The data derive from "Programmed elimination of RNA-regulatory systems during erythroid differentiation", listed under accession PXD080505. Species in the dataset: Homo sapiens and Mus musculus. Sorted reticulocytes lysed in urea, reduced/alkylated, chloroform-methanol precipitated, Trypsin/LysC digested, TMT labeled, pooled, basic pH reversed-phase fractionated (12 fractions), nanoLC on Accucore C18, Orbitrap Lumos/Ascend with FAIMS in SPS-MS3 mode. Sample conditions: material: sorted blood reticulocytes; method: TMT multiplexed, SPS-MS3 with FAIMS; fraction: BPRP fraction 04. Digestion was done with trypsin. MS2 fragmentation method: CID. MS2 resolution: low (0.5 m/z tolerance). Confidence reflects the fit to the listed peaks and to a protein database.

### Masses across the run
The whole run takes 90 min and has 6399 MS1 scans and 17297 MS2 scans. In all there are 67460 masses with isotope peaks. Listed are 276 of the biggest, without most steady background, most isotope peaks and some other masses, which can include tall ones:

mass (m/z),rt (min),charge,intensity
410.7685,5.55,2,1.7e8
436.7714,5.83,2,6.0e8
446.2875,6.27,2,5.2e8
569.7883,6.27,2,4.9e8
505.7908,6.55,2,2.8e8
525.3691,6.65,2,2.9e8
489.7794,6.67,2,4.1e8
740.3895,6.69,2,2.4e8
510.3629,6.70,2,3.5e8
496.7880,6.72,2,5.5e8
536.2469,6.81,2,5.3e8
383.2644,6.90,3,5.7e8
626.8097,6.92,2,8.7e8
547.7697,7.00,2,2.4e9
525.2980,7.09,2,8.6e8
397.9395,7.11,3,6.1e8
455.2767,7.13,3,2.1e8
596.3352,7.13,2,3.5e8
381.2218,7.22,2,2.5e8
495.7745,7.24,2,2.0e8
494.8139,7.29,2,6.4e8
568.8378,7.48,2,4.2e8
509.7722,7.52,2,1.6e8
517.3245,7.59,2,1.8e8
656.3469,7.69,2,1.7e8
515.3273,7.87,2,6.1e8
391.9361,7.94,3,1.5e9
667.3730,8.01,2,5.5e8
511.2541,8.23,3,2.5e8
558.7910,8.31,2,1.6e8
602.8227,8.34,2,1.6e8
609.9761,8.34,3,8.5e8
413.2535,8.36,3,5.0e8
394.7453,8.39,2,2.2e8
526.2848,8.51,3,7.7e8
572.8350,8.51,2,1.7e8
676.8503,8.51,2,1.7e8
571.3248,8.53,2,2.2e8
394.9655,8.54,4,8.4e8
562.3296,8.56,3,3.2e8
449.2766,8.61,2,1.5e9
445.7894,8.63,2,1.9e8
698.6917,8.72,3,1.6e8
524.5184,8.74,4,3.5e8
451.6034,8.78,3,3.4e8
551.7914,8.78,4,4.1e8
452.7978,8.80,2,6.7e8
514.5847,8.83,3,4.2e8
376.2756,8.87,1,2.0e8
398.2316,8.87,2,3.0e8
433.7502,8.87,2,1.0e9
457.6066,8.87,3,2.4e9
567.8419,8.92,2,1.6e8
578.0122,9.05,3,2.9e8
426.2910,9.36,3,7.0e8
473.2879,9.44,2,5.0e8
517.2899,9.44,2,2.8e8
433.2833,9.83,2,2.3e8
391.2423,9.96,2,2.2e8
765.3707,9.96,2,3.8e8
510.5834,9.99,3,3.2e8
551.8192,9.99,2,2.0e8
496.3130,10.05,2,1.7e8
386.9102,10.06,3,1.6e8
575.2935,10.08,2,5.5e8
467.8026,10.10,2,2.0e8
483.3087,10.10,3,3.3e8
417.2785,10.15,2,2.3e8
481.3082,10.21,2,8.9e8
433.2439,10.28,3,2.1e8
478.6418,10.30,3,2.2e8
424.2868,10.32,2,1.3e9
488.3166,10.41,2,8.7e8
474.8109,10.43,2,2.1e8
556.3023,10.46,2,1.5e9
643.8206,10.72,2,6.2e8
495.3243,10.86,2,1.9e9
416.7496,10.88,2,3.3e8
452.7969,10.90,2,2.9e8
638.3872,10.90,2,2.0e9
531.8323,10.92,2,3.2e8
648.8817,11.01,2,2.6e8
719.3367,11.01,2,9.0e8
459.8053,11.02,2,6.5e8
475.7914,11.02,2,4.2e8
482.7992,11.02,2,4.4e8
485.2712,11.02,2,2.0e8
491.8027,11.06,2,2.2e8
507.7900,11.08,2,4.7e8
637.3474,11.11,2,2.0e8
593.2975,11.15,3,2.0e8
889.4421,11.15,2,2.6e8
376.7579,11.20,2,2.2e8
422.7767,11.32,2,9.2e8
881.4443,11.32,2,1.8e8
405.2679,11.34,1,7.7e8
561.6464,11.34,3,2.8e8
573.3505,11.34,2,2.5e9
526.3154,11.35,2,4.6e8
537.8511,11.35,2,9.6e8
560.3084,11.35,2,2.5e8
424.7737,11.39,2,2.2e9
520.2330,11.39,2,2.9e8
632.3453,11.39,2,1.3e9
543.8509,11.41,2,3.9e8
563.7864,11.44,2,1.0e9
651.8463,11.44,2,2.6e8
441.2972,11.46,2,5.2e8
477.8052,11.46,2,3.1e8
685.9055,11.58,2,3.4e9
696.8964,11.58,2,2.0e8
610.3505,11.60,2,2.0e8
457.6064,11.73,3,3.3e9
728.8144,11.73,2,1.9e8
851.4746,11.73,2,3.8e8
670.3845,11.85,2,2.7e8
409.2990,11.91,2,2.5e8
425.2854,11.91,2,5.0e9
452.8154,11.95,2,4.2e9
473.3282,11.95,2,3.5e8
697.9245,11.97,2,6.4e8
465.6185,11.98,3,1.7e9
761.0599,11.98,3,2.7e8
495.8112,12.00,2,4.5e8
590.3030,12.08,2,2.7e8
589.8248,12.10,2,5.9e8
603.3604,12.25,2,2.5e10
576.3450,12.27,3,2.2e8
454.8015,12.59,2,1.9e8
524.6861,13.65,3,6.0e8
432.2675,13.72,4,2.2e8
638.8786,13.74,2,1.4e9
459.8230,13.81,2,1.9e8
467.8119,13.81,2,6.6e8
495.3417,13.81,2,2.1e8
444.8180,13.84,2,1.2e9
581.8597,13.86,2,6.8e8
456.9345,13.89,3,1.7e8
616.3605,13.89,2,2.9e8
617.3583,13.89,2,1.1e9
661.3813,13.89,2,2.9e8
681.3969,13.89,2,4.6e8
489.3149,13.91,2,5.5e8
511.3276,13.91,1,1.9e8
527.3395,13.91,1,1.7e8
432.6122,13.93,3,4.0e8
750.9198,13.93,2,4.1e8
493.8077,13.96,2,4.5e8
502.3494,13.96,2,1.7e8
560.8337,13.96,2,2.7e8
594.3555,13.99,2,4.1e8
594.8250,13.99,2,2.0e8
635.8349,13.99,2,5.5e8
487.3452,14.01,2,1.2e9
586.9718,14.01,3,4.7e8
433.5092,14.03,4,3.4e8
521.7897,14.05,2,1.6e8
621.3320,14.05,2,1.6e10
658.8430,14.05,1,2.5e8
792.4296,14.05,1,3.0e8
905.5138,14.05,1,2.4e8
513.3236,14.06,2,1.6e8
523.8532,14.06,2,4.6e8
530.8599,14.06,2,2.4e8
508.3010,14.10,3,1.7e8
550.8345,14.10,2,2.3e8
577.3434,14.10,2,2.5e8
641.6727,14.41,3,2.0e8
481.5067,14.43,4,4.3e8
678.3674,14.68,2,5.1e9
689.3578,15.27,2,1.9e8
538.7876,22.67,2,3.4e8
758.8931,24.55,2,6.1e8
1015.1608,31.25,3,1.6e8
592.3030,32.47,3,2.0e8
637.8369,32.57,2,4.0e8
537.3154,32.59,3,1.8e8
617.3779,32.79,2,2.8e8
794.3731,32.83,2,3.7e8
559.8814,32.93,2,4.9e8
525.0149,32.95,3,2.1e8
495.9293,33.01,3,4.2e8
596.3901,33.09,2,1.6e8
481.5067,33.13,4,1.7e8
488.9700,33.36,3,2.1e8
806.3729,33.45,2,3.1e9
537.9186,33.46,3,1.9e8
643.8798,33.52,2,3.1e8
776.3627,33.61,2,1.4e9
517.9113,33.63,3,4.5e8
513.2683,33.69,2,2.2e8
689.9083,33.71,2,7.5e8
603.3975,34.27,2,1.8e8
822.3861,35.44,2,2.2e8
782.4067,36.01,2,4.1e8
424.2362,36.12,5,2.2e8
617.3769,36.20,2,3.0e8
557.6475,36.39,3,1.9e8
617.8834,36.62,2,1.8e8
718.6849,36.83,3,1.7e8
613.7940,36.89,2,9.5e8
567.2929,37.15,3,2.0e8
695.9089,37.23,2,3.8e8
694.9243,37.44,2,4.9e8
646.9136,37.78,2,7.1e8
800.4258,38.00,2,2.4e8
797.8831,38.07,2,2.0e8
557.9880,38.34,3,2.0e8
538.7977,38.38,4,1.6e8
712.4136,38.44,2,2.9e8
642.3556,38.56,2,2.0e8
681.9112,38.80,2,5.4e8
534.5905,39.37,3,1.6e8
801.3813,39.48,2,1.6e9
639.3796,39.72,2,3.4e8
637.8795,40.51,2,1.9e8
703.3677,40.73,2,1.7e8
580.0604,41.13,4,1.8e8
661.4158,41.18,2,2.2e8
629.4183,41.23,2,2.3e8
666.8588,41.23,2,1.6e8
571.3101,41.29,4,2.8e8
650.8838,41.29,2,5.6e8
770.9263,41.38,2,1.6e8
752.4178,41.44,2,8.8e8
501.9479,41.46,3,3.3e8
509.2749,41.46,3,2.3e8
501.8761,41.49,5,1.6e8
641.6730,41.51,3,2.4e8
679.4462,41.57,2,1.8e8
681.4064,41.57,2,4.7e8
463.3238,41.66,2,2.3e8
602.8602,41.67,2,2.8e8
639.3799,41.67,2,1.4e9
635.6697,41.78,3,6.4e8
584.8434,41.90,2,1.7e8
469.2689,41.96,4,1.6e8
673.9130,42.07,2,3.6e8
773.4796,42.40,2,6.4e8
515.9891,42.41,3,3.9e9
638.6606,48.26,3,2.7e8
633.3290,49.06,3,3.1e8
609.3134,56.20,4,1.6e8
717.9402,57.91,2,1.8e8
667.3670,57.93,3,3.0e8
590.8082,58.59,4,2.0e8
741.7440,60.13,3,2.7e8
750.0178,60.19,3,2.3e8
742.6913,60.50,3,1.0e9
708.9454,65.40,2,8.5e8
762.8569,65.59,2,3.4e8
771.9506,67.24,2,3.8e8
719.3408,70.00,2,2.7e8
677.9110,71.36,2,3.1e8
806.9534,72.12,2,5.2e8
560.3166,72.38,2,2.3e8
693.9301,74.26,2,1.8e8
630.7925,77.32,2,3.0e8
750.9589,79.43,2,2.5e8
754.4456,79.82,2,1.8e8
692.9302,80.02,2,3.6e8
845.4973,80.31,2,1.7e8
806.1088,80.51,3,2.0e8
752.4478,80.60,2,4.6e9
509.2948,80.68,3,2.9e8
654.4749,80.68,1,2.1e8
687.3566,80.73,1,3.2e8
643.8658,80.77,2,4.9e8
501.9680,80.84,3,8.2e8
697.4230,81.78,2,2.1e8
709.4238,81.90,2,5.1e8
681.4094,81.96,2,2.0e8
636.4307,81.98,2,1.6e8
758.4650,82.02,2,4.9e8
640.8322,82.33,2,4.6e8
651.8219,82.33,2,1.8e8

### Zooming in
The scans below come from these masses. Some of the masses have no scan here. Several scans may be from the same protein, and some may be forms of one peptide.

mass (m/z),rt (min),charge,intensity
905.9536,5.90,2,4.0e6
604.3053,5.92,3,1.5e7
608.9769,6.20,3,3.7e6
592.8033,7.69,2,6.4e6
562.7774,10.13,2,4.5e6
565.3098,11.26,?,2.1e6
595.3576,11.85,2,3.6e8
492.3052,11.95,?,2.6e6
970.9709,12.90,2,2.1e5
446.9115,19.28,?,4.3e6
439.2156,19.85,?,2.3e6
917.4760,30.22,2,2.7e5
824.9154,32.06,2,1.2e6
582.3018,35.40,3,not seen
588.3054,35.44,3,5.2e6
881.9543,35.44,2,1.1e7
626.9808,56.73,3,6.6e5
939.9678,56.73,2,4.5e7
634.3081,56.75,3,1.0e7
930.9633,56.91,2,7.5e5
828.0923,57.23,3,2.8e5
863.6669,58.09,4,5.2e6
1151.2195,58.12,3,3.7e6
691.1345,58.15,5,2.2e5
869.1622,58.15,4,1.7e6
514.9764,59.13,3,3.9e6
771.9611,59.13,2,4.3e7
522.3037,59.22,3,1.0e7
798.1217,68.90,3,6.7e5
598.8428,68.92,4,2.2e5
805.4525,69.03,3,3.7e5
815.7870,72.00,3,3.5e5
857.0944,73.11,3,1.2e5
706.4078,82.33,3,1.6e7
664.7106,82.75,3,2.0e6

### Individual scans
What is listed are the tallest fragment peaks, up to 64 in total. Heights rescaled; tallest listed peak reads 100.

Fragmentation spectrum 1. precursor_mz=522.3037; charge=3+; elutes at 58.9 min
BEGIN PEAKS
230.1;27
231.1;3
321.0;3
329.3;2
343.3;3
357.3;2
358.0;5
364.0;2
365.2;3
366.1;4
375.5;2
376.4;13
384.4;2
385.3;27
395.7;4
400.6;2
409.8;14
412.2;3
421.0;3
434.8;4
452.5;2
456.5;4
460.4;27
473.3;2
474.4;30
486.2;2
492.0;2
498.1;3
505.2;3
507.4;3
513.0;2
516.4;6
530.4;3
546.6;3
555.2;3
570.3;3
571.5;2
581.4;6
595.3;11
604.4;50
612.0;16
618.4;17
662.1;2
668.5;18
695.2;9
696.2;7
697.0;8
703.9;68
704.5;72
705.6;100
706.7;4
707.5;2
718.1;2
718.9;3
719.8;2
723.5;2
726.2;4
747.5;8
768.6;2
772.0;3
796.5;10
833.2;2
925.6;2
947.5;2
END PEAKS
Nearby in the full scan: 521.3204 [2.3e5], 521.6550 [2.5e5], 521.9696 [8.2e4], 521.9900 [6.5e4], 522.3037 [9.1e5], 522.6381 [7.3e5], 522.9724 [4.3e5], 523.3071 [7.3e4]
Best hit: [+229.1629]-ILNPEEIEK[+229.1629] with a sodium ion in place of a proton (+21.982 Da); the site is not settled - tentative
Assigned peaks: 376.4 is y1 | 505.2 is y2 | 618.4 is y3 | 747.5 is y4 | 612.0 is y8++ | 343.3 is b1 | 456.5 is b2 | 570.3 is b3 | 409.8 is b5++ | 947.5 is b6 | 474.4 is b6++ | 595.3 is b8++

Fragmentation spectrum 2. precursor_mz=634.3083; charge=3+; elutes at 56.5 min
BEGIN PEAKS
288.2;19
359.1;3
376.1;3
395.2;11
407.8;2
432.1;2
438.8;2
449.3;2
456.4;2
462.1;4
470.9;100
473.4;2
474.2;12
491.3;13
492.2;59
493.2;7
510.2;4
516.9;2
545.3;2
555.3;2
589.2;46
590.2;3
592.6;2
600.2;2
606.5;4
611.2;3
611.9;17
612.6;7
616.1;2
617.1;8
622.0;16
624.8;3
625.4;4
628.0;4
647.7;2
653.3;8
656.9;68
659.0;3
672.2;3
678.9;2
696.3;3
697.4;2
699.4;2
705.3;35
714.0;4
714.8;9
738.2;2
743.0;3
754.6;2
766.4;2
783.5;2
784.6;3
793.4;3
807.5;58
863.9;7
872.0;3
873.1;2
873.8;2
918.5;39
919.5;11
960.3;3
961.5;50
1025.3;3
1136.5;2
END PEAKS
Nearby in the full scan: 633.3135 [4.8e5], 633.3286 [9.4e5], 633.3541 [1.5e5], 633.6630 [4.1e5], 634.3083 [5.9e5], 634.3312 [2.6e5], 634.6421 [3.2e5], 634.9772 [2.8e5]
Best hit: [+229.1629]-EDDSGLDPYIQELR plus a sodium ion in place of a proton (+21.982 Da), site not determined - tentative
Assigned peaks: 288.2 is y2 | 545.3 is y4 | 918.5 is y7 | 656.9 is y11++ | 714.8 is y12++ | 359.1 is b1 | 474.2 is b2 | 589.2 is b3 | 492.2 is b7++ | 622.0 is b9++ | 678.9 is b10++ | 743.0 is b11++ | 807.5 is b12++ | 863.9 is b13++ | 705.3 is y12-H2O++ or a5 | 590.2 is b3 13C | 919.5 is y7 13C

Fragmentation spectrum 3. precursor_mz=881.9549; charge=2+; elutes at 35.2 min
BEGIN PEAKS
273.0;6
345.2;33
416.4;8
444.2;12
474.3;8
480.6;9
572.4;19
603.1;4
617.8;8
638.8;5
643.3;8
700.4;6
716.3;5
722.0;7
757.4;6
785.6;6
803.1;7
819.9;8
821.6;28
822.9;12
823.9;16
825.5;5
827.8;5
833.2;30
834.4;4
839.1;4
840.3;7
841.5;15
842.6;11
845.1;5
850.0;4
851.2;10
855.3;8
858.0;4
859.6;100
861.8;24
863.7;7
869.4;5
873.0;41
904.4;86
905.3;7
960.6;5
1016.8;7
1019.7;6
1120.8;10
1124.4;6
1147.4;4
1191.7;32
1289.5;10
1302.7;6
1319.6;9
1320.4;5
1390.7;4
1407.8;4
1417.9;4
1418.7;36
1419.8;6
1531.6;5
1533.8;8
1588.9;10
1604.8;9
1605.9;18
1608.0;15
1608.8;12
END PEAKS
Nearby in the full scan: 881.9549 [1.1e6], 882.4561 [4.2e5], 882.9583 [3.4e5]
Best hit: [+229.1629]-DVQATDTSIEELGR - confident
Assigned peaks: 474.3 is y4 | 603.1 is y5 | 904.4 is y8 | 1120.8 is y10 | 1191.7 is y11 | 1319.6 is y12 | 1418.7 is y13 | 444.2 is b2 | 572.4 is b3 | 643.3 is b4 | 859.6 is b6 | 960.6 is b7 | 1289.5 is b10 | 1531.6 is b12 | 1588.9 is b13 | 785.6 is y7-H2O | 1302.7 is y12-NH3 | 841.5 is b6-H2O | 416.4 is a2 | 1390.7 is a11 | 345.2 is y3 or b1 | 873.0 is precursor-H2O++ | 905.3 is y8 13C | 1419.8 is y13 13C

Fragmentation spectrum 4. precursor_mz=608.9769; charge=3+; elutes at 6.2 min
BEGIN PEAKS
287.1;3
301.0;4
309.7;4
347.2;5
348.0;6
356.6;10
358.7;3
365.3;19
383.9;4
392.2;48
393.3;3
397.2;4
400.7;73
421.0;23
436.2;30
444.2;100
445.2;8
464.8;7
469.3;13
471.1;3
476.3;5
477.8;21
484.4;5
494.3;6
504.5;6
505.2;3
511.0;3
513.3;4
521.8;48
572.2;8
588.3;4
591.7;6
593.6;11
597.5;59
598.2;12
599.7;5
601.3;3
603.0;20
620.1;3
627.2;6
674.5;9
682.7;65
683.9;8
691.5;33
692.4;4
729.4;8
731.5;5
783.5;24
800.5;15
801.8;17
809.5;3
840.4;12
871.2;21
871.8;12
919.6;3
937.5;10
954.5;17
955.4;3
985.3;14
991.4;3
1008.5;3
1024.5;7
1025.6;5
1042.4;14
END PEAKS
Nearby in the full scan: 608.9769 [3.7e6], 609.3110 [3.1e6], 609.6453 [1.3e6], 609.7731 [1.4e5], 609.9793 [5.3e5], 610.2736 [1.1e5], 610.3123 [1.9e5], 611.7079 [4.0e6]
Best hit: [+229.1629]-ENQQAANGPNQPSAR[+14.0157] - fairly confident
Assigned peaks: 347.2 is y3 | 444.2 is y4 | 572.2 is y5 | 392.2 is y7++ | 840.4 is y8 | 421.0 is y8++ | 954.5 is y9 | 477.8 is y9++ | 601.3 is b3 | 729.4 is b4 | 365.3 is b4++ | 800.5 is b5 | 400.7 is b5++ | 436.2 is b6++ | 985.3 is b7 | 1042.4 is b8 | 521.8 is b8++ | 691.5 is b11++ | 937.5 is y9-NH3 | 1024.5 is b8-H2O | 682.7 is b11-H2O++ | 783.5 is y7 or b13++ | 603.0 is precursor-H2O+++ | 955.4 is y9 13C

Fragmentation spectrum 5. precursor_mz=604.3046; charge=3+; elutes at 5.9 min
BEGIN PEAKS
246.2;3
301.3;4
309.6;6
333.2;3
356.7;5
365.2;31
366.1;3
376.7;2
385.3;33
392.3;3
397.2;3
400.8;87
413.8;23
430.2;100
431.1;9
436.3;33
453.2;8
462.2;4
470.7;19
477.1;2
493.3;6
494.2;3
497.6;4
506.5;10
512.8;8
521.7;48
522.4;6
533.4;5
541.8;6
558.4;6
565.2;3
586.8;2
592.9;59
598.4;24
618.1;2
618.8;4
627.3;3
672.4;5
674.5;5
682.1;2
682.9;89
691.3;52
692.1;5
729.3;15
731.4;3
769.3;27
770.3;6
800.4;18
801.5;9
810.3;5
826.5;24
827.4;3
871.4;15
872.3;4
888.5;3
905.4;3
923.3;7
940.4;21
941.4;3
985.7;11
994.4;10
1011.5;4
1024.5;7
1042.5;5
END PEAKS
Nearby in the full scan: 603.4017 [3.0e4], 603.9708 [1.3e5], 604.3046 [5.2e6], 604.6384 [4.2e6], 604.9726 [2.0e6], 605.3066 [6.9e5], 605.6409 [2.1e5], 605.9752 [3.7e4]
Relative to scan 4, the neutral mass is about 14.02 Da lighter. Recurring here: that scan's b4, b4++, b5, b5++, b6++, b8, b8++ and b11++. Shifted by that mass, divided by the ion's charge: scan 4's y3 to 333.2, y4 to 430.2, y5 to 558.4, y7++ to 385.3, y8 to 826.5.
Best hit: [+229.1629]-ENQQAANGPNQPSAR - confident
Assigned peaks: 246.2 is y2 | 333.2 is y3 | 430.2 is y4 | 558.4 is y5 | 672.4 is y6 | 769.3 is y7 | 385.3 is y7++ | 826.5 is y8 | 413.8 is y8++ | 940.4 is y9 | 470.7 is y9++ | 1011.5 is y10 | 506.5 is y10++ | 541.8 is y11++ | 729.3 is b4 | 365.2 is b4++ | 800.4 is b5 | 400.8 is b5++ | 871.4 is b6 | 436.3 is b6++ | 493.3 is b7++ | 1042.5 is b8 | 521.7 is b8++ | 627.3 is b10++ | 691.3 is b11++ | 994.4 is y10-NH3 | 512.8 is b8-H2O++ | 598.4 is precursor-H2O+++ | 431.1 is y4 13C | 770.3 is y7 13C | 801.5 is b5 13C | 827.4 is y8 13C | 872.3 is b6 13C | 941.4 is y9 13C

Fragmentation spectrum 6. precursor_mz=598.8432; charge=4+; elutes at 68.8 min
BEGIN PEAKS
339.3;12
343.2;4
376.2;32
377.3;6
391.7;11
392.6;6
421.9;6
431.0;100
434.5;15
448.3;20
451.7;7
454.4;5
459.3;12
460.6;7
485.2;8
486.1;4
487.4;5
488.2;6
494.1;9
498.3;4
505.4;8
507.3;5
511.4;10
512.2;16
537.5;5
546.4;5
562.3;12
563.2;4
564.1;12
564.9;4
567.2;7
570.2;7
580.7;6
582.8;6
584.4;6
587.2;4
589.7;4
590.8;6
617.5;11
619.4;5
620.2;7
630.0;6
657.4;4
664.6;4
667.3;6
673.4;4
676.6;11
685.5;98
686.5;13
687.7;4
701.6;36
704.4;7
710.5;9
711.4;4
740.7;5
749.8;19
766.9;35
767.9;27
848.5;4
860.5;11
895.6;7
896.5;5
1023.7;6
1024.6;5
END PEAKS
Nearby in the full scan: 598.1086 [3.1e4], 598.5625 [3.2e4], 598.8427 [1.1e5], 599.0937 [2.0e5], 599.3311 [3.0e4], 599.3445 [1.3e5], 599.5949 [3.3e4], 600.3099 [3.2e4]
Best hit: [+229.1629]-SAAPEPIQPISVIPGSGGEK[+229.1629] - confident
Assigned peaks: 376.2 is y1 | 505.4 is y2 | 562.3 is y3 | 619.4 is y4 | 860.5 is y7 | 431.0 is y7++ | 749.8 is y13++ | 459.3 is b3 | 391.7 is b6++ | 895.6 is b7 | 448.3 is b7++ | 1023.7 is b8 | 617.5 is b10++ | 710.5 is b12++ | 766.9 is b13++ | 676.6 is y12-H2O++ | 701.6 is b12-H2O++ | 685.5 is y12++ or b5 | 377.3 is y1 13C | 563.2 is y3 13C | 1024.6 is b8 13C

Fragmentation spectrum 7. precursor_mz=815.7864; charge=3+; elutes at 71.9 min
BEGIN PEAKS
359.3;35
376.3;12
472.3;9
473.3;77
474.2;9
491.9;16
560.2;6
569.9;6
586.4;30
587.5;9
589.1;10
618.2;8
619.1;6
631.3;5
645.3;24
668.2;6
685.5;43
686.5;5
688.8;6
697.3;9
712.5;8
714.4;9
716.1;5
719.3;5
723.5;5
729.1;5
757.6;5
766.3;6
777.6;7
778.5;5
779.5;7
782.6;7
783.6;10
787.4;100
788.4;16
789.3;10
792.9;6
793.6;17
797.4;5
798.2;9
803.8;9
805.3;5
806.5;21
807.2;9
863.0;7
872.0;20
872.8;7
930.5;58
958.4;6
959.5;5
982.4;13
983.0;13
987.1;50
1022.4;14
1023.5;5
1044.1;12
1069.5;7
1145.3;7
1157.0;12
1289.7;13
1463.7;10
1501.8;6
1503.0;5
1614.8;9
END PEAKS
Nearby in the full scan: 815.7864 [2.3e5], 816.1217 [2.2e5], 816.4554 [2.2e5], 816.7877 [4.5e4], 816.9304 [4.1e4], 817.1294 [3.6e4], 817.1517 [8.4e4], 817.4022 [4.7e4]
Best hit: [+229.1629]-EPPPC[+57.0215]PDPGISSPSIVLPK[+229.1629] - confident
Assigned peaks: 376.3 is y1 | 473.3 is y2 | 586.4 is y3 | 685.5 is y4 | 491.9 is y7++ | 1069.5 is y8 | 712.5 is y12++ | 1044.1 is y18++ | 359.3 is b1 | 1022.4 is b7 | 589.1 is b9++ | 1289.7 is b10 | 645.3 is b10++ | 688.8 is b11++ | 1463.7 is b12 | 930.5 is b16++ | 987.1 is b17++ | 569.9 is y9-H2O++ | 723.5 is b12-H2O++ | 872.0 is b15-H2O++ | 474.2 is y2 13C | 587.5 is y3 13C | 686.5 is y4 13C | 1023.5 is b7 13C

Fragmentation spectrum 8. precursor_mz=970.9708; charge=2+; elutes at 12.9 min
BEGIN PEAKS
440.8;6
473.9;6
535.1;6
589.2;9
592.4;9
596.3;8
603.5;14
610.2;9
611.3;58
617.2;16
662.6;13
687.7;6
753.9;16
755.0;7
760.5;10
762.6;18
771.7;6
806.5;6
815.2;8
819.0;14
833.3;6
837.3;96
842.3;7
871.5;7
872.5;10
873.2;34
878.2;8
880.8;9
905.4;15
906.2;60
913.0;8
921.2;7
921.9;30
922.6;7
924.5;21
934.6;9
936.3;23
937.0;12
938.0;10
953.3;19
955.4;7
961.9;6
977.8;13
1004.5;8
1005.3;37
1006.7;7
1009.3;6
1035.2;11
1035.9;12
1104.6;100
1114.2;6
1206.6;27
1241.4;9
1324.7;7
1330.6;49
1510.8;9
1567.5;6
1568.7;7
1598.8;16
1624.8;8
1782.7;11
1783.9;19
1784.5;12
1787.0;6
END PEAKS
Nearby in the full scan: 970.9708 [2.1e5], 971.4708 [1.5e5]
Best hit: [+229.1629]-SGGGEC[+57.0215]EVVPEPGNPAR - confident
Assigned peaks: 611.3 is y6 | 837.3 is y8 | 936.3 is y9 | 1324.7 is y12 | 1510.8 is y14 | 1567.5 is y15 | 1624.8 is y16 | 617.2 is b5 | 906.2 is b7 | 1005.3 is b8 | 1104.6 is b9 | 1330.6 is b11 | 1598.8 is b14 | 589.2 is a5 | 961.9 is precursor-H2O++ | 1568.7 is y15 13C

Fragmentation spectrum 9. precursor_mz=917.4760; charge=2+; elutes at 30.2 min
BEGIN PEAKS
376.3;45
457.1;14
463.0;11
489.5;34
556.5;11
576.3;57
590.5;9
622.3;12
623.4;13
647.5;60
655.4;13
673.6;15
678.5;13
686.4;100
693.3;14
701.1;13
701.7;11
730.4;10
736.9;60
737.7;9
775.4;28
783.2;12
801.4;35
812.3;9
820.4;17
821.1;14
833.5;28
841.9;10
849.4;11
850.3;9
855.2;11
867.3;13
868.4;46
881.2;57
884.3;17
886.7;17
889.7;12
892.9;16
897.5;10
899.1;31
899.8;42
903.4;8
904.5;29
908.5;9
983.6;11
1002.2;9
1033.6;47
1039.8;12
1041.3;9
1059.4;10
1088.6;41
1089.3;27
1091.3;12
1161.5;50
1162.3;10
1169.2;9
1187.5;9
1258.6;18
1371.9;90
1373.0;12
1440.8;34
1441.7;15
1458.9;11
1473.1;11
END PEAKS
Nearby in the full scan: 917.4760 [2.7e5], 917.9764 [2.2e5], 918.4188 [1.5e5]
Best hit: MTETPIQEEQASIK[+229.1629] - confident
Assigned peaks: 376.3 is y1 | 489.5 is y2 | 576.3 is y3 | 647.5 is y4 | 775.4 is y5 | 904.5 is y6 | 1033.6 is y7 | 1161.5 is y8 | 1371.9 is y10 | 686.4 is y10++ | 1473.1 is y11 | 736.9 is y11++ | 463.0 is b4 | 801.4 is b7 | 1059.4 is b9 | 1187.5 is b10 | 1258.6 is b11 | 1458.9 is b13 | 655.4 is b6-H2O | 783.2 is b7-H2O | 1440.8 is b13-H2O | 908.5 is precursor-H2O++ | 1373.0 is y10 13C

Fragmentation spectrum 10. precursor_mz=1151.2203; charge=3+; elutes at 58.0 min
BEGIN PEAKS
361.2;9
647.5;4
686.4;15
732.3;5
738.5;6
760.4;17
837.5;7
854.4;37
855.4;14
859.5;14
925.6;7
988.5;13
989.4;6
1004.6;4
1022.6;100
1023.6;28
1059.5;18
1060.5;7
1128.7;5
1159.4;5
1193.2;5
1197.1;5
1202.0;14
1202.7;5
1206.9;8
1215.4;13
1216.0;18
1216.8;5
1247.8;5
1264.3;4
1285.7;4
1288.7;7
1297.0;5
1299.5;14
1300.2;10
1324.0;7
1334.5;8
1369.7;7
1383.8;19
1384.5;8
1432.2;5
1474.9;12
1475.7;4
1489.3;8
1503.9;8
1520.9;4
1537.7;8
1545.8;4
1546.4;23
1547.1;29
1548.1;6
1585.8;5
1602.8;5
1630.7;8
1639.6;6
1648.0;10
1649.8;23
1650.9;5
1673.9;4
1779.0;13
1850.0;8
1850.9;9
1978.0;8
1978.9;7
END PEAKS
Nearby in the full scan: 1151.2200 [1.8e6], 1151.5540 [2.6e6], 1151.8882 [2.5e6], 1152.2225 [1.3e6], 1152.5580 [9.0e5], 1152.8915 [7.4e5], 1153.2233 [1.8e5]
Best hit: [+229.1629]-ESSGGLVEASTSWEEAQGEEHPAPAPLDVSR - confident
Assigned peaks: 361.2 is y3 | 686.4 is y6 | 854.4 is y8 | 1022.6 is y10 | 1288.7 is y12 | 1474.9 is y14 | 1602.8 is y15 | 1673.9 is y16 | 1197.1 is y22++ | 1297.0 is y24++ | 1503.9 is y29++ | 1547.1 is y30++ | 647.5 is b5 | 760.4 is b6 | 859.5 is b7 | 988.5 is b8 | 1247.8 is b11 | 1520.9 is b13 | 1649.8 is b14 | 1779.0 is b15 | 1850.0 is b16 | 1978.0 is b17 | 1216.0 is b21++ | 1264.3 is b22++ | 1299.5 is b23++ | 1383.8 is b25++ | 1546.4 is b28++ | 1004.6 is y10-H2O | 1585.8 is y15-NH3 | 1059.5 is b9 or y19++ | 1206.9 is b21-H2O++ or b21-NH3++ | 1630.7 is b30-H2O++ or b30-NH3++ | 855.4 is y8 13C | 1023.6 is y10 13C | 1475.7 is y14 13C | 1650.9 is b14 13C | 1850.9 is b16 13C | 1978.9 is b17 13C

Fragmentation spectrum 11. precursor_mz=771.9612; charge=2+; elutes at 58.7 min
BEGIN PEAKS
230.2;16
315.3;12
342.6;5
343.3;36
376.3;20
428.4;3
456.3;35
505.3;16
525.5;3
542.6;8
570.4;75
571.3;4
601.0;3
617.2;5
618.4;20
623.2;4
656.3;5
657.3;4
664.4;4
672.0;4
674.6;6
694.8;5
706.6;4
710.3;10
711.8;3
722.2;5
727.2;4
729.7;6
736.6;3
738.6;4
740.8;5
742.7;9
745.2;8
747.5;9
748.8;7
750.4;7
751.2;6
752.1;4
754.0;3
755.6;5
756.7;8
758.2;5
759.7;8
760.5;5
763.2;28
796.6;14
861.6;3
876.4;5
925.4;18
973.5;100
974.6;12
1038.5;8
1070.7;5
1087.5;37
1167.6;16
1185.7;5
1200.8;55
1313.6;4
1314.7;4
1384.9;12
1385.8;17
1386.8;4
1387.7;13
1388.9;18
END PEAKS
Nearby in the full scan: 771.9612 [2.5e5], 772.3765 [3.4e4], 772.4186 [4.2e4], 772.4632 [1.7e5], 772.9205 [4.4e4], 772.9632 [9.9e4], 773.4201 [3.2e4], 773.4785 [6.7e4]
Best hit: [+229.1629]-ILNPEEIEK[+229.1629] - confident
Assigned peaks: 376.3 is y1 | 505.3 is y2 | 618.4 is y3 | 747.5 is y4 | 876.4 is y5 | 973.5 is y6 | 1087.5 is y7 | 1200.8 is y8 | 601.0 is y8++ | 343.3 is b1 | 456.3 is b2 | 570.4 is b3 | 796.6 is b5 | 925.4 is b6 | 1038.5 is b7 | 1167.6 is b8 | 1070.7 is y7-NH3 | 315.3 is a1 | 428.4 is a2 | 763.2 is precursor-H2O++ | 571.3 is b3 13C | 974.6 is y6 13C

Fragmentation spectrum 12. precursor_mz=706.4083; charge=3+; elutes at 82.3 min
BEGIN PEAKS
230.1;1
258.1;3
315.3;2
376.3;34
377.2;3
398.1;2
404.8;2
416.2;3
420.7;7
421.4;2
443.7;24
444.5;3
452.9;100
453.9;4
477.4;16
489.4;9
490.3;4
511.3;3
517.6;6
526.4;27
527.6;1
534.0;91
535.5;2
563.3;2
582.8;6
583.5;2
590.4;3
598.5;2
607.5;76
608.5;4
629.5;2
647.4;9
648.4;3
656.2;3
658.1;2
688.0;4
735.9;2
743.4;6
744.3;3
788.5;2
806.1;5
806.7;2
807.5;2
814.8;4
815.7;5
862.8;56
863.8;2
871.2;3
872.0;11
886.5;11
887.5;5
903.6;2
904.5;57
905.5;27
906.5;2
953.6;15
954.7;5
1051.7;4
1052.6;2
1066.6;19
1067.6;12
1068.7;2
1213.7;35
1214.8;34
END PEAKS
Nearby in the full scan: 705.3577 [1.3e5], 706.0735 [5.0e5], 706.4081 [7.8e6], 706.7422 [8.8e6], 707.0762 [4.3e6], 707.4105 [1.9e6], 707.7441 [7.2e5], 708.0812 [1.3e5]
Best hit: [+229.1629]-PSSELPLLFPC[+57.0215]GTIK[+229.1629] - confident
Assigned peaks: 376.3 is y1 | 489.4 is y2 | 590.4 is y3 | 647.4 is y4 | 807.5 is y5 | 904.5 is y6 | 452.9 is y6++ | 1051.7 is y7 | 526.4 is y7++ | 582.8 is y8++ | 688.0 is y10++ | 743.4 is b5 | 953.6 is b7 | 477.4 is b7++ | 1066.6 is b8 | 534.0 is b8++ | 1213.7 is b9 | 607.5 is b9++ | 886.5 is y6-H2O | 806.1 is b13-H2O++ | 862.8 is b14-H2O++ | 377.2 is y1 13C | 490.3 is y2 13C | 648.4 is y4 13C | 744.3 is b5 13C | 905.5 is y6 13C | 954.7 is b7 13C | 1052.6 is y7 13C | 1067.6 is b8 13C

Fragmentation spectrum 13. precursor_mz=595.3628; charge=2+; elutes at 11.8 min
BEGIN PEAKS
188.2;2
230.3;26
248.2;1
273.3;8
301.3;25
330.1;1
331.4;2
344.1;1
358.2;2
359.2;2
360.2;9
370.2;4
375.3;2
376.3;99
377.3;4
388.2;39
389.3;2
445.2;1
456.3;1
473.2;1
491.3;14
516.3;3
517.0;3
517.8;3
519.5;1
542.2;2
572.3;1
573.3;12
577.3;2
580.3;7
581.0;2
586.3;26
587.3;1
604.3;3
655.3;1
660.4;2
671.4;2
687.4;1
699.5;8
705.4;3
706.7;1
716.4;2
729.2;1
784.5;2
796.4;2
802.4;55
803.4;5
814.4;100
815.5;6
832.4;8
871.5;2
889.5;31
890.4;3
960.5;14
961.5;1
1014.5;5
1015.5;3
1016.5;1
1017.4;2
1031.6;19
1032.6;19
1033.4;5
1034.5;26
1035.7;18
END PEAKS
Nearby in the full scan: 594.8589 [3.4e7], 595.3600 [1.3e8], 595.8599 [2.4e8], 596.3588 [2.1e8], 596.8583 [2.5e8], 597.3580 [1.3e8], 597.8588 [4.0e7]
Best hit: [+229.1629]-ASPTLDK[+229.1629] - confident
Assigned peaks: 376.3 is y1 | 491.3 is y2 | 604.3 is y3 | 705.4 is y4 | 802.4 is y5 | 889.5 is y6 | 301.3 is b1 | 388.2 is b2 | 699.5 is b5 | 814.4 is b6 | 358.2 is y1-H2O | 784.5 is y5-H2O | 871.5 is y6-H2O | 370.2 is b2-H2O | 796.4 is b6-H2O | 273.3 is a1 | 360.2 is a2 | 671.4 is a5 | 377.3 is y1 13C | 389.3 is b2 13C | 803.4 is y5 13C | 815.5 is b6 13C | 890.4 is y6 13C

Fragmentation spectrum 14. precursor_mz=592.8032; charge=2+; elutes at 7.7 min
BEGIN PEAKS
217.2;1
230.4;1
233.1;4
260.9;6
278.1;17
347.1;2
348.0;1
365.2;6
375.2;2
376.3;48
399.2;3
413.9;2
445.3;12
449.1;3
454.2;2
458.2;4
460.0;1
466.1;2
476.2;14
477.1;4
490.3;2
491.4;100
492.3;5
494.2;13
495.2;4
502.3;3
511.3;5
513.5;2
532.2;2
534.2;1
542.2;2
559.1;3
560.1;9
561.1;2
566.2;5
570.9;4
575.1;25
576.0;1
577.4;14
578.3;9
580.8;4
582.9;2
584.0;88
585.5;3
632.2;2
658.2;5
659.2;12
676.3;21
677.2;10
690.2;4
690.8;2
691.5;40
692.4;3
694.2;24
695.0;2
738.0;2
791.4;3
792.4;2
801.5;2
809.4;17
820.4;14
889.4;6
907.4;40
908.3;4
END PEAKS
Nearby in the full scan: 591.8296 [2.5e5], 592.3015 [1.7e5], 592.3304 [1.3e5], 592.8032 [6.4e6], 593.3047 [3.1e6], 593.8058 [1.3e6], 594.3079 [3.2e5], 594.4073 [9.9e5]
Best hit: YNSETVDK[+229.1629] - confident
Assigned peaks: 376.3 is y1 | 491.4 is y2 | 691.5 is y4 | 820.4 is y5 | 907.4 is y6 | 511.3 is y7++ | 278.1 is b2 | 365.2 is b3 | 494.2 is b4 | 694.2 is b6 | 809.4 is b7 | 445.3 is y6-H2O++ | 476.2 is b4-H2O | 577.4 is b5-H2O | 676.3 is b6-H2O | 791.4 is b7-H2O | 584.0 is precursor-H2O++ | 477.1 is b4-H2O 13C | 492.3 is y2 13C | 495.2 is b4 13C | 677.2 is b6-H2O 13C | 692.4 is y4 13C | 908.3 is y6 13C

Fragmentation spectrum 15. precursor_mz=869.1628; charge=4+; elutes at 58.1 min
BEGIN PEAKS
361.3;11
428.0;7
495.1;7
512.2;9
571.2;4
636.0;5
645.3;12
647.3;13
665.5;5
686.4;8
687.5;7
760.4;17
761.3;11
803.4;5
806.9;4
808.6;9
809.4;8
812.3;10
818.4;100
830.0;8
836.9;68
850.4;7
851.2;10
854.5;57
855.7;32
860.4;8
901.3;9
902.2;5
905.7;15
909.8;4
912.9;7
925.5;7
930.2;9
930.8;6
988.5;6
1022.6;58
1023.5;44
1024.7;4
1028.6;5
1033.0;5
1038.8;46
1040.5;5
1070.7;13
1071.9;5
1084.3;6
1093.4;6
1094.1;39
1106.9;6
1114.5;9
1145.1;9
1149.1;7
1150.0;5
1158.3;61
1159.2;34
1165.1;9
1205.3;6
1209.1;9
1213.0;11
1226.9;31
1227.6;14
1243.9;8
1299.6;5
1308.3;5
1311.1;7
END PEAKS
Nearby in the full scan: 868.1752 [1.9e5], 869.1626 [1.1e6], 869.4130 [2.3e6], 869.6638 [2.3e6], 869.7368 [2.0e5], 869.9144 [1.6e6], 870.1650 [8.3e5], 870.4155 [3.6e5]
Against scan 10, the neutral mass is about 21.98 Da heavier. Recurring here: that scan's b5, b6, b8, y3, y6, y8 and y10. Moved by the same mass, divided by the ion's charge: scan 10's b21++ to 1226.9, y24++ to 1308.3.
Best hit: [+229.1629]-ESSGGLVEASTSWEEAQGEEHPAPAPLDVSR with a sodium ion in place of a proton (+21.982 Da) (unlocalised) - fairly confident
Assigned peaks: 361.3 is y3 | 686.4 is y6 | 854.5 is y8 | 925.5 is y9 | 1022.6 is y10 | 912.9 is y17++ | 1070.7 is y19++ | 1114.5 is y20++ | 1308.3 is y24++ | 905.7 is y25+++ | 647.3 is b5 | 760.4 is b6 | 988.5 is b8 | 901.3 is b15++ | 1158.3 is b20++ | 1226.9 is b21++ | 1149.1 is b20-H2O++ | 761.3 is b6 13C | 855.7 is y8 13C | 1023.5 is y10 13C

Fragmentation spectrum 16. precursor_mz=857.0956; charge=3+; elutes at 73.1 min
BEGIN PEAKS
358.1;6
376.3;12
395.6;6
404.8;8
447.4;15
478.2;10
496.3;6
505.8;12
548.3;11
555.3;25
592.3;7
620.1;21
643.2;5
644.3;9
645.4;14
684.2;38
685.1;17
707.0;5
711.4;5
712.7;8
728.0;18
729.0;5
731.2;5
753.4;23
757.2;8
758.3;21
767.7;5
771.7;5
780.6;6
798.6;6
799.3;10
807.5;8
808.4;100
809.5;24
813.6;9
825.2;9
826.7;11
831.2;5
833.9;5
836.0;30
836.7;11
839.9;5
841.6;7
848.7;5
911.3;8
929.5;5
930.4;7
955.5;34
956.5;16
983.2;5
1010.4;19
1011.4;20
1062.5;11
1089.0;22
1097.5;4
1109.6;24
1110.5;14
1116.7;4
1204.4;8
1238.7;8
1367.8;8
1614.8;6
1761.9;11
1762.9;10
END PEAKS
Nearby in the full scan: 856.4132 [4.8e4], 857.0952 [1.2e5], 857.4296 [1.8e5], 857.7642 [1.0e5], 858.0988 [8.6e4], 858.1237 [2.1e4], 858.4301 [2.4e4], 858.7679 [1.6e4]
Best hit: [+229.1629]-YAQDFGVVEESC[+57.0215]FPYTAK[+229.1629] - confident
Assigned peaks: 376.3 is y1 | 447.4 is y2 | 548.3 is y3 | 711.4 is y4 | 808.4 is y5 | 404.8 is y5++ | 955.5 is y6 | 478.2 is y6++ | 780.6 is y11++ | 1089.0 is y17++ | 592.3 is b3 | 911.3 is b6 | 1010.4 is b7 | 505.8 is b7++ | 1109.6 is b8 | 555.3 is b8++ | 1238.7 is b9 | 620.1 is b9++ | 684.2 is b10++ | 728.0 is b11++ | 1614.8 is b12 | 930.4 is b14++ | 1011.4 is b15++ | 799.3 is b12-H2O++ or b12-NH3++ | 809.5 is y5 13C | 956.5 is y6 13C | 1110.5 is b8 13C

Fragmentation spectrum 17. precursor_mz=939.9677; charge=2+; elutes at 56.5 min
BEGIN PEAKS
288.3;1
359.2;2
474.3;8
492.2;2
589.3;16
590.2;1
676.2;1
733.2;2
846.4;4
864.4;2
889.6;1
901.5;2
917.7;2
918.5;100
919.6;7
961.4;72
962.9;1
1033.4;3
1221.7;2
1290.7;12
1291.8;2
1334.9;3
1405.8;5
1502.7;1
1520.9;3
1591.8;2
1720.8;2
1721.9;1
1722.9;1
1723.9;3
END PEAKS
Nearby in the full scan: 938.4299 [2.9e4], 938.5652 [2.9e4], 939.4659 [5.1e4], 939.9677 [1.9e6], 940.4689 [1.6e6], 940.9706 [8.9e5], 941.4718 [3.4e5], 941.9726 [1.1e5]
Best hit: [+229.1629]-EDDSGLDPYIQELR - confident
Assigned peaks: 288.3 is y2 | 918.5 is y7 | 1033.4 is y8 | 1290.7 is y11 | 1405.8 is y12 | 1520.9 is y13 | 359.2 is b1 | 474.3 is b2 | 589.3 is b3 | 846.4 is b6 | 961.4 is b7 | 1591.8 is b12 | 901.5 is y7-NH3 | 1502.7 is y13-H2O | 590.2 is b3 13C | 919.6 is y7 13C | 1291.8 is y11 13C

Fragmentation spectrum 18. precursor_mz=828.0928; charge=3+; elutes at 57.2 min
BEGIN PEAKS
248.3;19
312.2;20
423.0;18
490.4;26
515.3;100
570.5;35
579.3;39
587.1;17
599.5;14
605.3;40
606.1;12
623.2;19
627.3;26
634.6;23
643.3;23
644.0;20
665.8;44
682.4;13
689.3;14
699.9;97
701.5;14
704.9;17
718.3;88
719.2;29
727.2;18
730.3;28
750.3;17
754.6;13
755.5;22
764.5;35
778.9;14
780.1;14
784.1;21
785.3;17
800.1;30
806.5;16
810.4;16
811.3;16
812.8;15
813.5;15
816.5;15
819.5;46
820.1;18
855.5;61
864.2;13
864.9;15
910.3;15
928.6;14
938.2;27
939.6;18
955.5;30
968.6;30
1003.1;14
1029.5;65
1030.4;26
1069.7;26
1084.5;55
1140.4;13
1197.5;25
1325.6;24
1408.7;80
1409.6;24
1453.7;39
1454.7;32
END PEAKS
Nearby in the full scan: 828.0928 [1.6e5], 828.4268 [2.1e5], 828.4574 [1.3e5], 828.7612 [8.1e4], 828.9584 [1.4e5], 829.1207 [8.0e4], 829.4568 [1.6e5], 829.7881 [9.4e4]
Best hit: NGDINLQEAEIQQPDVLDNK[+229.1629] - confident
Assigned peaks: 490.4 is y2 | 605.3 is y3 | 718.3 is y4 | 1029.5 is y7 | 515.3 is y7++ | 579.3 is y8++ | 699.9 is y10++ | 764.5 is y11++ | 800.1 is y12++ | 864.9 is y13++ | 928.6 is y14++ | 627.3 is b6 | 955.5 is b9 | 1084.5 is b10 | 1197.5 is b11 | 599.5 is b11++ | 1325.6 is b12 | 1453.7 is b13 | 939.6 is b17++ | 701.5 is y4-NH3 | 727.2 is b13++ or a7 | 755.5 is b7 or y11-H2O++ | 606.1 is y3 13C | 719.2 is y4 13C | 1030.4 is y7 13C | 1454.7 is b13 13C

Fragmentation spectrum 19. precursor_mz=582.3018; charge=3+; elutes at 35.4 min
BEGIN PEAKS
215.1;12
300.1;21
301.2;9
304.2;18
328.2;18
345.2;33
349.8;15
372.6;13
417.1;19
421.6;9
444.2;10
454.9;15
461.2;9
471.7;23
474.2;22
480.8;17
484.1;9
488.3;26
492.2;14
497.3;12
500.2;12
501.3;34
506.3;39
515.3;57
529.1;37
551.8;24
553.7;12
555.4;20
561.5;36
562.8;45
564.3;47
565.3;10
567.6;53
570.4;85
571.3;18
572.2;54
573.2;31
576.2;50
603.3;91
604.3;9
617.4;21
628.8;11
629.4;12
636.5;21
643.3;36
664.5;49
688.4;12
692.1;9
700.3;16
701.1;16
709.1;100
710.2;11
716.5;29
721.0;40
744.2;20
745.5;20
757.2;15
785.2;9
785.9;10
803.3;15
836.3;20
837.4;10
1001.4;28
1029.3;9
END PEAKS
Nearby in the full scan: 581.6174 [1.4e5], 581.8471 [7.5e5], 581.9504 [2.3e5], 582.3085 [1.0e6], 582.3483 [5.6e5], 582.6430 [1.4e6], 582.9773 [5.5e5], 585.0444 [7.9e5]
Best hit: [+229.1629]-DVQATDT[-18.0106]SIEELGR - tentative / [+229.1629]-DVQATD[-18.0106]TSIEELGR - doubtful / [+229.1629]-DVQATDTS[-18.0106]IEELGR - doubtful
The site of the modification is ambiguous.
Assigned peaks, taking the likeliest candidate: 474.2 is y4 | 603.3 is y5 | 716.5 is y6 | 1001.4 is y9 | 501.3 is y9++ | 551.8 is y10++ | 643.3 is b4 | 471.7 is b7++ | 515.3 is b8++ | 636.5 is b10++ | 785.9 is b13++ | 215.1 is y2-NH3 | 506.3 is b8-H2O++ | 562.8 is b9-H2O++ | 345.2 is y3 or b1 | 444.2 is b2 or y8++ | 572.2 is b3 or b9++ | 692.1 is b11-H2O++ or y13-H2O++ | 604.3 is y5 13C

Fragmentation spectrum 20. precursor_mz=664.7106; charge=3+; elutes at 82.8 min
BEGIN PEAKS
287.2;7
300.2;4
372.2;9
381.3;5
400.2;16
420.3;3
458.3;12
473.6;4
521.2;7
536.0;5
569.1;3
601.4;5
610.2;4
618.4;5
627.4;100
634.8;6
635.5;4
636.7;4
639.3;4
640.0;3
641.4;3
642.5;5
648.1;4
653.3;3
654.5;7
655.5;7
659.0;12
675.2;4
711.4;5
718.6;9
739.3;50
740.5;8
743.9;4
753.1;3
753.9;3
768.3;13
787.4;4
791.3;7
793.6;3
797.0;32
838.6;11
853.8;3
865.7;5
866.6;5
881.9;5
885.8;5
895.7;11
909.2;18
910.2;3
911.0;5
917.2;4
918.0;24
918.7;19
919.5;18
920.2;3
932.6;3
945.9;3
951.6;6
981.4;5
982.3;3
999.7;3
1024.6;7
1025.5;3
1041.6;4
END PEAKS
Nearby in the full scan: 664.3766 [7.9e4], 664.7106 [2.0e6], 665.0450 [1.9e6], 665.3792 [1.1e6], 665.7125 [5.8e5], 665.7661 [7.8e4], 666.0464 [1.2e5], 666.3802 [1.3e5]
Best hit: no reliable match

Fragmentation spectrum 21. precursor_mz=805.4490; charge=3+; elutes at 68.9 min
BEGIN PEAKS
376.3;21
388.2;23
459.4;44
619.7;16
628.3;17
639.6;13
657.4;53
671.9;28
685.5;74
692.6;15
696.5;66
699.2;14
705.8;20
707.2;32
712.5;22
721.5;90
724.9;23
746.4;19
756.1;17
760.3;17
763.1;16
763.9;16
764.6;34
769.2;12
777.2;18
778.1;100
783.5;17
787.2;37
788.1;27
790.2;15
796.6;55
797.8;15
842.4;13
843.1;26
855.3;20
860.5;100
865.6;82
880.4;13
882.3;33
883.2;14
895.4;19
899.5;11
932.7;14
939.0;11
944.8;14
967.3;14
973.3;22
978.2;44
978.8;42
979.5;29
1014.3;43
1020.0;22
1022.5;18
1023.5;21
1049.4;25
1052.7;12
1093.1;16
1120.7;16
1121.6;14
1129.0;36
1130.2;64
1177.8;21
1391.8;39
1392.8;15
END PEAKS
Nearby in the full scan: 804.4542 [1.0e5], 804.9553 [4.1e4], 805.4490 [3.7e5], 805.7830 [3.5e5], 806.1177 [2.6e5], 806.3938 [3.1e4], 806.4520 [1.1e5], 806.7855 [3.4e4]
Best hit: not identified

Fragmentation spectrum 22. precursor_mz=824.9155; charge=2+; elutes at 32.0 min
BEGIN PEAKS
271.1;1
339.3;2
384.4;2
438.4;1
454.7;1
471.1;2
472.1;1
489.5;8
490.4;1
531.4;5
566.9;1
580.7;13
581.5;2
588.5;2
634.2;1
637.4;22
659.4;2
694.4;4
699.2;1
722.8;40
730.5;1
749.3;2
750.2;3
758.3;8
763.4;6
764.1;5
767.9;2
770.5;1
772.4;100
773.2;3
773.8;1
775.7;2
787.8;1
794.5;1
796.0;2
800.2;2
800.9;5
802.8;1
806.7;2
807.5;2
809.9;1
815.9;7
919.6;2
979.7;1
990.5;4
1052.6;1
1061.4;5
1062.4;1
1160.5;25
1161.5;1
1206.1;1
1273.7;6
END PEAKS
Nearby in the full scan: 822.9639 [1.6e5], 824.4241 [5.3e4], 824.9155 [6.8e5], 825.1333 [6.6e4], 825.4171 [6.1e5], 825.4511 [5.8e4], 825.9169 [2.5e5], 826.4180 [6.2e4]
Best hit: [+229.1629]-EDSTQEAAVLNGVS - fairly confident
Assigned peaks: 489.5 is y5 | 919.6 is b6 | 990.5 is b7 | 1061.4 is b8 | 1160.5 is b9 | 772.4 is b5-H2O | 815.9 is precursor-H2O++ | 490.4 is y5 13C | 773.2 is b5-H2O 13C | 1062.4 is b8 13C | 1161.5 is b9 13C

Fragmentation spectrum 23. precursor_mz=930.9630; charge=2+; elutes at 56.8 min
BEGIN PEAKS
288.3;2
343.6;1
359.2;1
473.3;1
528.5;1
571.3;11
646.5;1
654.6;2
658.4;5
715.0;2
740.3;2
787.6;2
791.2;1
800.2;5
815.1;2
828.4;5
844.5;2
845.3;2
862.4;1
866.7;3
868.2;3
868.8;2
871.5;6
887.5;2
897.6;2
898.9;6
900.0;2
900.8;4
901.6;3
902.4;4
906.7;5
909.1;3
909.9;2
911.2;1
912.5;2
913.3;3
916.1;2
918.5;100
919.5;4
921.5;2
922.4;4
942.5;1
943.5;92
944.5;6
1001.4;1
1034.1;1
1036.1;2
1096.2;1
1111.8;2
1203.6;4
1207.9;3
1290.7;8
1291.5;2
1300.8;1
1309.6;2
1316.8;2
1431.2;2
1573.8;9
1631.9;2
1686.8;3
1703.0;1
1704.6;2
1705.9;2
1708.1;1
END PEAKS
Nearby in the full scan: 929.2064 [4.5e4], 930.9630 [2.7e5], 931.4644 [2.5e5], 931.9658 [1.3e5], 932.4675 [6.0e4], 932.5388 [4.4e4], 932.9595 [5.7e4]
Best hit: [+229.1629]-ED[-18.0106]DSGLDPYIQELR - tentative / [+229.1629]-EDD[-18.0106]SGLDPYIQELR - tentative
The site of the modification is ambiguous.
Assigned peaks, taking the likeliest candidate: 288.3 is y2 | 658.4 is y5 | 918.5 is y7 | 1290.7 is y11 | 359.2 is b1 | 571.3 is b3 | 828.4 is b6 | 943.5 is b7 | 1316.8 is b10 | 1573.8 is b12 | 1686.8 is b13 | 919.5 is y7 13C | 944.5 is b7 13C

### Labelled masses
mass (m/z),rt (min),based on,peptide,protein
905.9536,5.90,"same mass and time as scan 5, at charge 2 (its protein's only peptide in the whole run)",[+229.1629]-ENQQAANGPNQPSAR,Ybx3 (rests on one peptide)
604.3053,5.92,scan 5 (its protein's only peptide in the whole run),[+229.1629]-ENQQAANGPNQPSAR,Ybx3 (rests on one peptide)
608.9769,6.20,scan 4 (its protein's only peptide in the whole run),[+229.1629]-ENQQAANGPNQPSAR[+14.0157],Ybx3 (rests on one peptide)
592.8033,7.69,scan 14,YNSETVDK[+229.1629],Nrdc
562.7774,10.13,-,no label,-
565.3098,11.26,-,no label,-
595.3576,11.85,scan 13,[+229.1629]-ASPTLDK[+229.1629],Rab3il1 (or a close relative)
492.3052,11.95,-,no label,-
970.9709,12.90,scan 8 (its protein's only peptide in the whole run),[+229.1629]-SGGGEC[+57.0215]EVVPEPGNPAR,Parp14 (rests on one peptide)
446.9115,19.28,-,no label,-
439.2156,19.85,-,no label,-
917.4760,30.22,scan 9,MTETPIQEEQASIK[+229.1629],Ranbp10
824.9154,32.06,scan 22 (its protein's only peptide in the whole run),[+229.1629]-EDSTQEAAVLNGVS,Fxr1 (rests on one peptide)
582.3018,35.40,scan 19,[+229.1629]-DVQATDT[-18.0106]SIEELGR (site uncertain),Stoml2
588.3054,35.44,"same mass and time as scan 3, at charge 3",[+229.1629]-DVQATDTSIEELGR,Stoml2
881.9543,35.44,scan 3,[+229.1629]-DVQATDTSIEELGR,Stoml2
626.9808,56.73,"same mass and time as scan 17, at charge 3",[+229.1629]-EDDSGLDPYIQELR,Uros
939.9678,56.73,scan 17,[+229.1629]-EDDSGLDPYIQELR,Uros
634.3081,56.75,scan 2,"[+229.1629]-EDDSGLDPYIQELR plus a sodium ion in place of a proton (+21.982 Da), site not determined (only a guess)","Uros, if the peptide is right"
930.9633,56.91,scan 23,[+229.1629]-ED[-18.0106]DSGLDPYIQELR (site uncertain),Uros
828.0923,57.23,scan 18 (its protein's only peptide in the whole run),NGDINLQEAEIQQPDVLDNK[+229.1629],Arhgap21 (rests on one peptide)
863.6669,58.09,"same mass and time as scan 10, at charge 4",[+229.1629]-ESSGGLVEASTSWEEAQGEEHPAPAPLDVSR,Rab3il1
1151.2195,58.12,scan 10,[+229.1629]-ESSGGLVEASTSWEEAQGEEHPAPAPLDVSR,Rab3il1
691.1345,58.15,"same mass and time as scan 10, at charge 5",[+229.1629]-ESSGGLVEASTSWEEAQGEEHPAPAPLDVSR,Rab3il1
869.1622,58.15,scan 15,[+229.1629]-ESSGGLVEASTSWEEAQGEEHPAPAPLDVSR with a sodium ion in place of a proton (+21.982 Da) (unlocalised),Rab3il1
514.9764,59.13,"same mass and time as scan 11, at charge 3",[+229.1629]-ILNPEEIEK[+229.1629],Psma7
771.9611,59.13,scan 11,[+229.1629]-ILNPEEIEK[+229.1629],Psma7
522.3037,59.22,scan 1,"[+229.1629]-ILNPEEIEK[+229.1629] and a sodium ion in place of a proton (+21.982 Da), position not fixed by the fragments (only a guess)","Psma7, if the peptide is right"
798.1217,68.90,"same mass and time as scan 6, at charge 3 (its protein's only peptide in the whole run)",[+229.1629]-SAAPEPIQPISVIPGSGGEK[+229.1629],Tab3 (rests on one peptide)
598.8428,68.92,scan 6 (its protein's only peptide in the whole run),[+229.1629]-SAAPEPIQPISVIPGSGGEK[+229.1629],Tab3 (rests on one peptide)
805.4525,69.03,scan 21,no label,-
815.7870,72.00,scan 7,[+229.1629]-EPPPC[+57.0215]PDPGISSPSIVLPK[+229.1629],Inpp5d
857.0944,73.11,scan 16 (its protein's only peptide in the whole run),[+229.1629]-YAQDFGVVEESC[+57.0215]FPYTAK[+229.1629],Ctsc (rests on one peptide)
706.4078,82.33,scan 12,[+229.1629]-PSSELPLLFPC[+57.0215]GTIK[+229.1629],Uros
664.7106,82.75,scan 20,no label,-

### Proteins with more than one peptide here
- Scans 10, 13 and 15: 2 peptides of RAB3A interacting protein (rabin3)-like 1 (Rab3il1, D3YZ86). These scans cover residues 81-111 and 281-287 of its 430 residues. 1 of the peptides could also come from a close relative.
- Scans 12, 17 and 23: 2 peptides of Uroporphyrinogen-III synthase (Uros, P51163). These scans cover residues 11-24 and 133-147 of its 265 residues. Scan 2 may belong here too.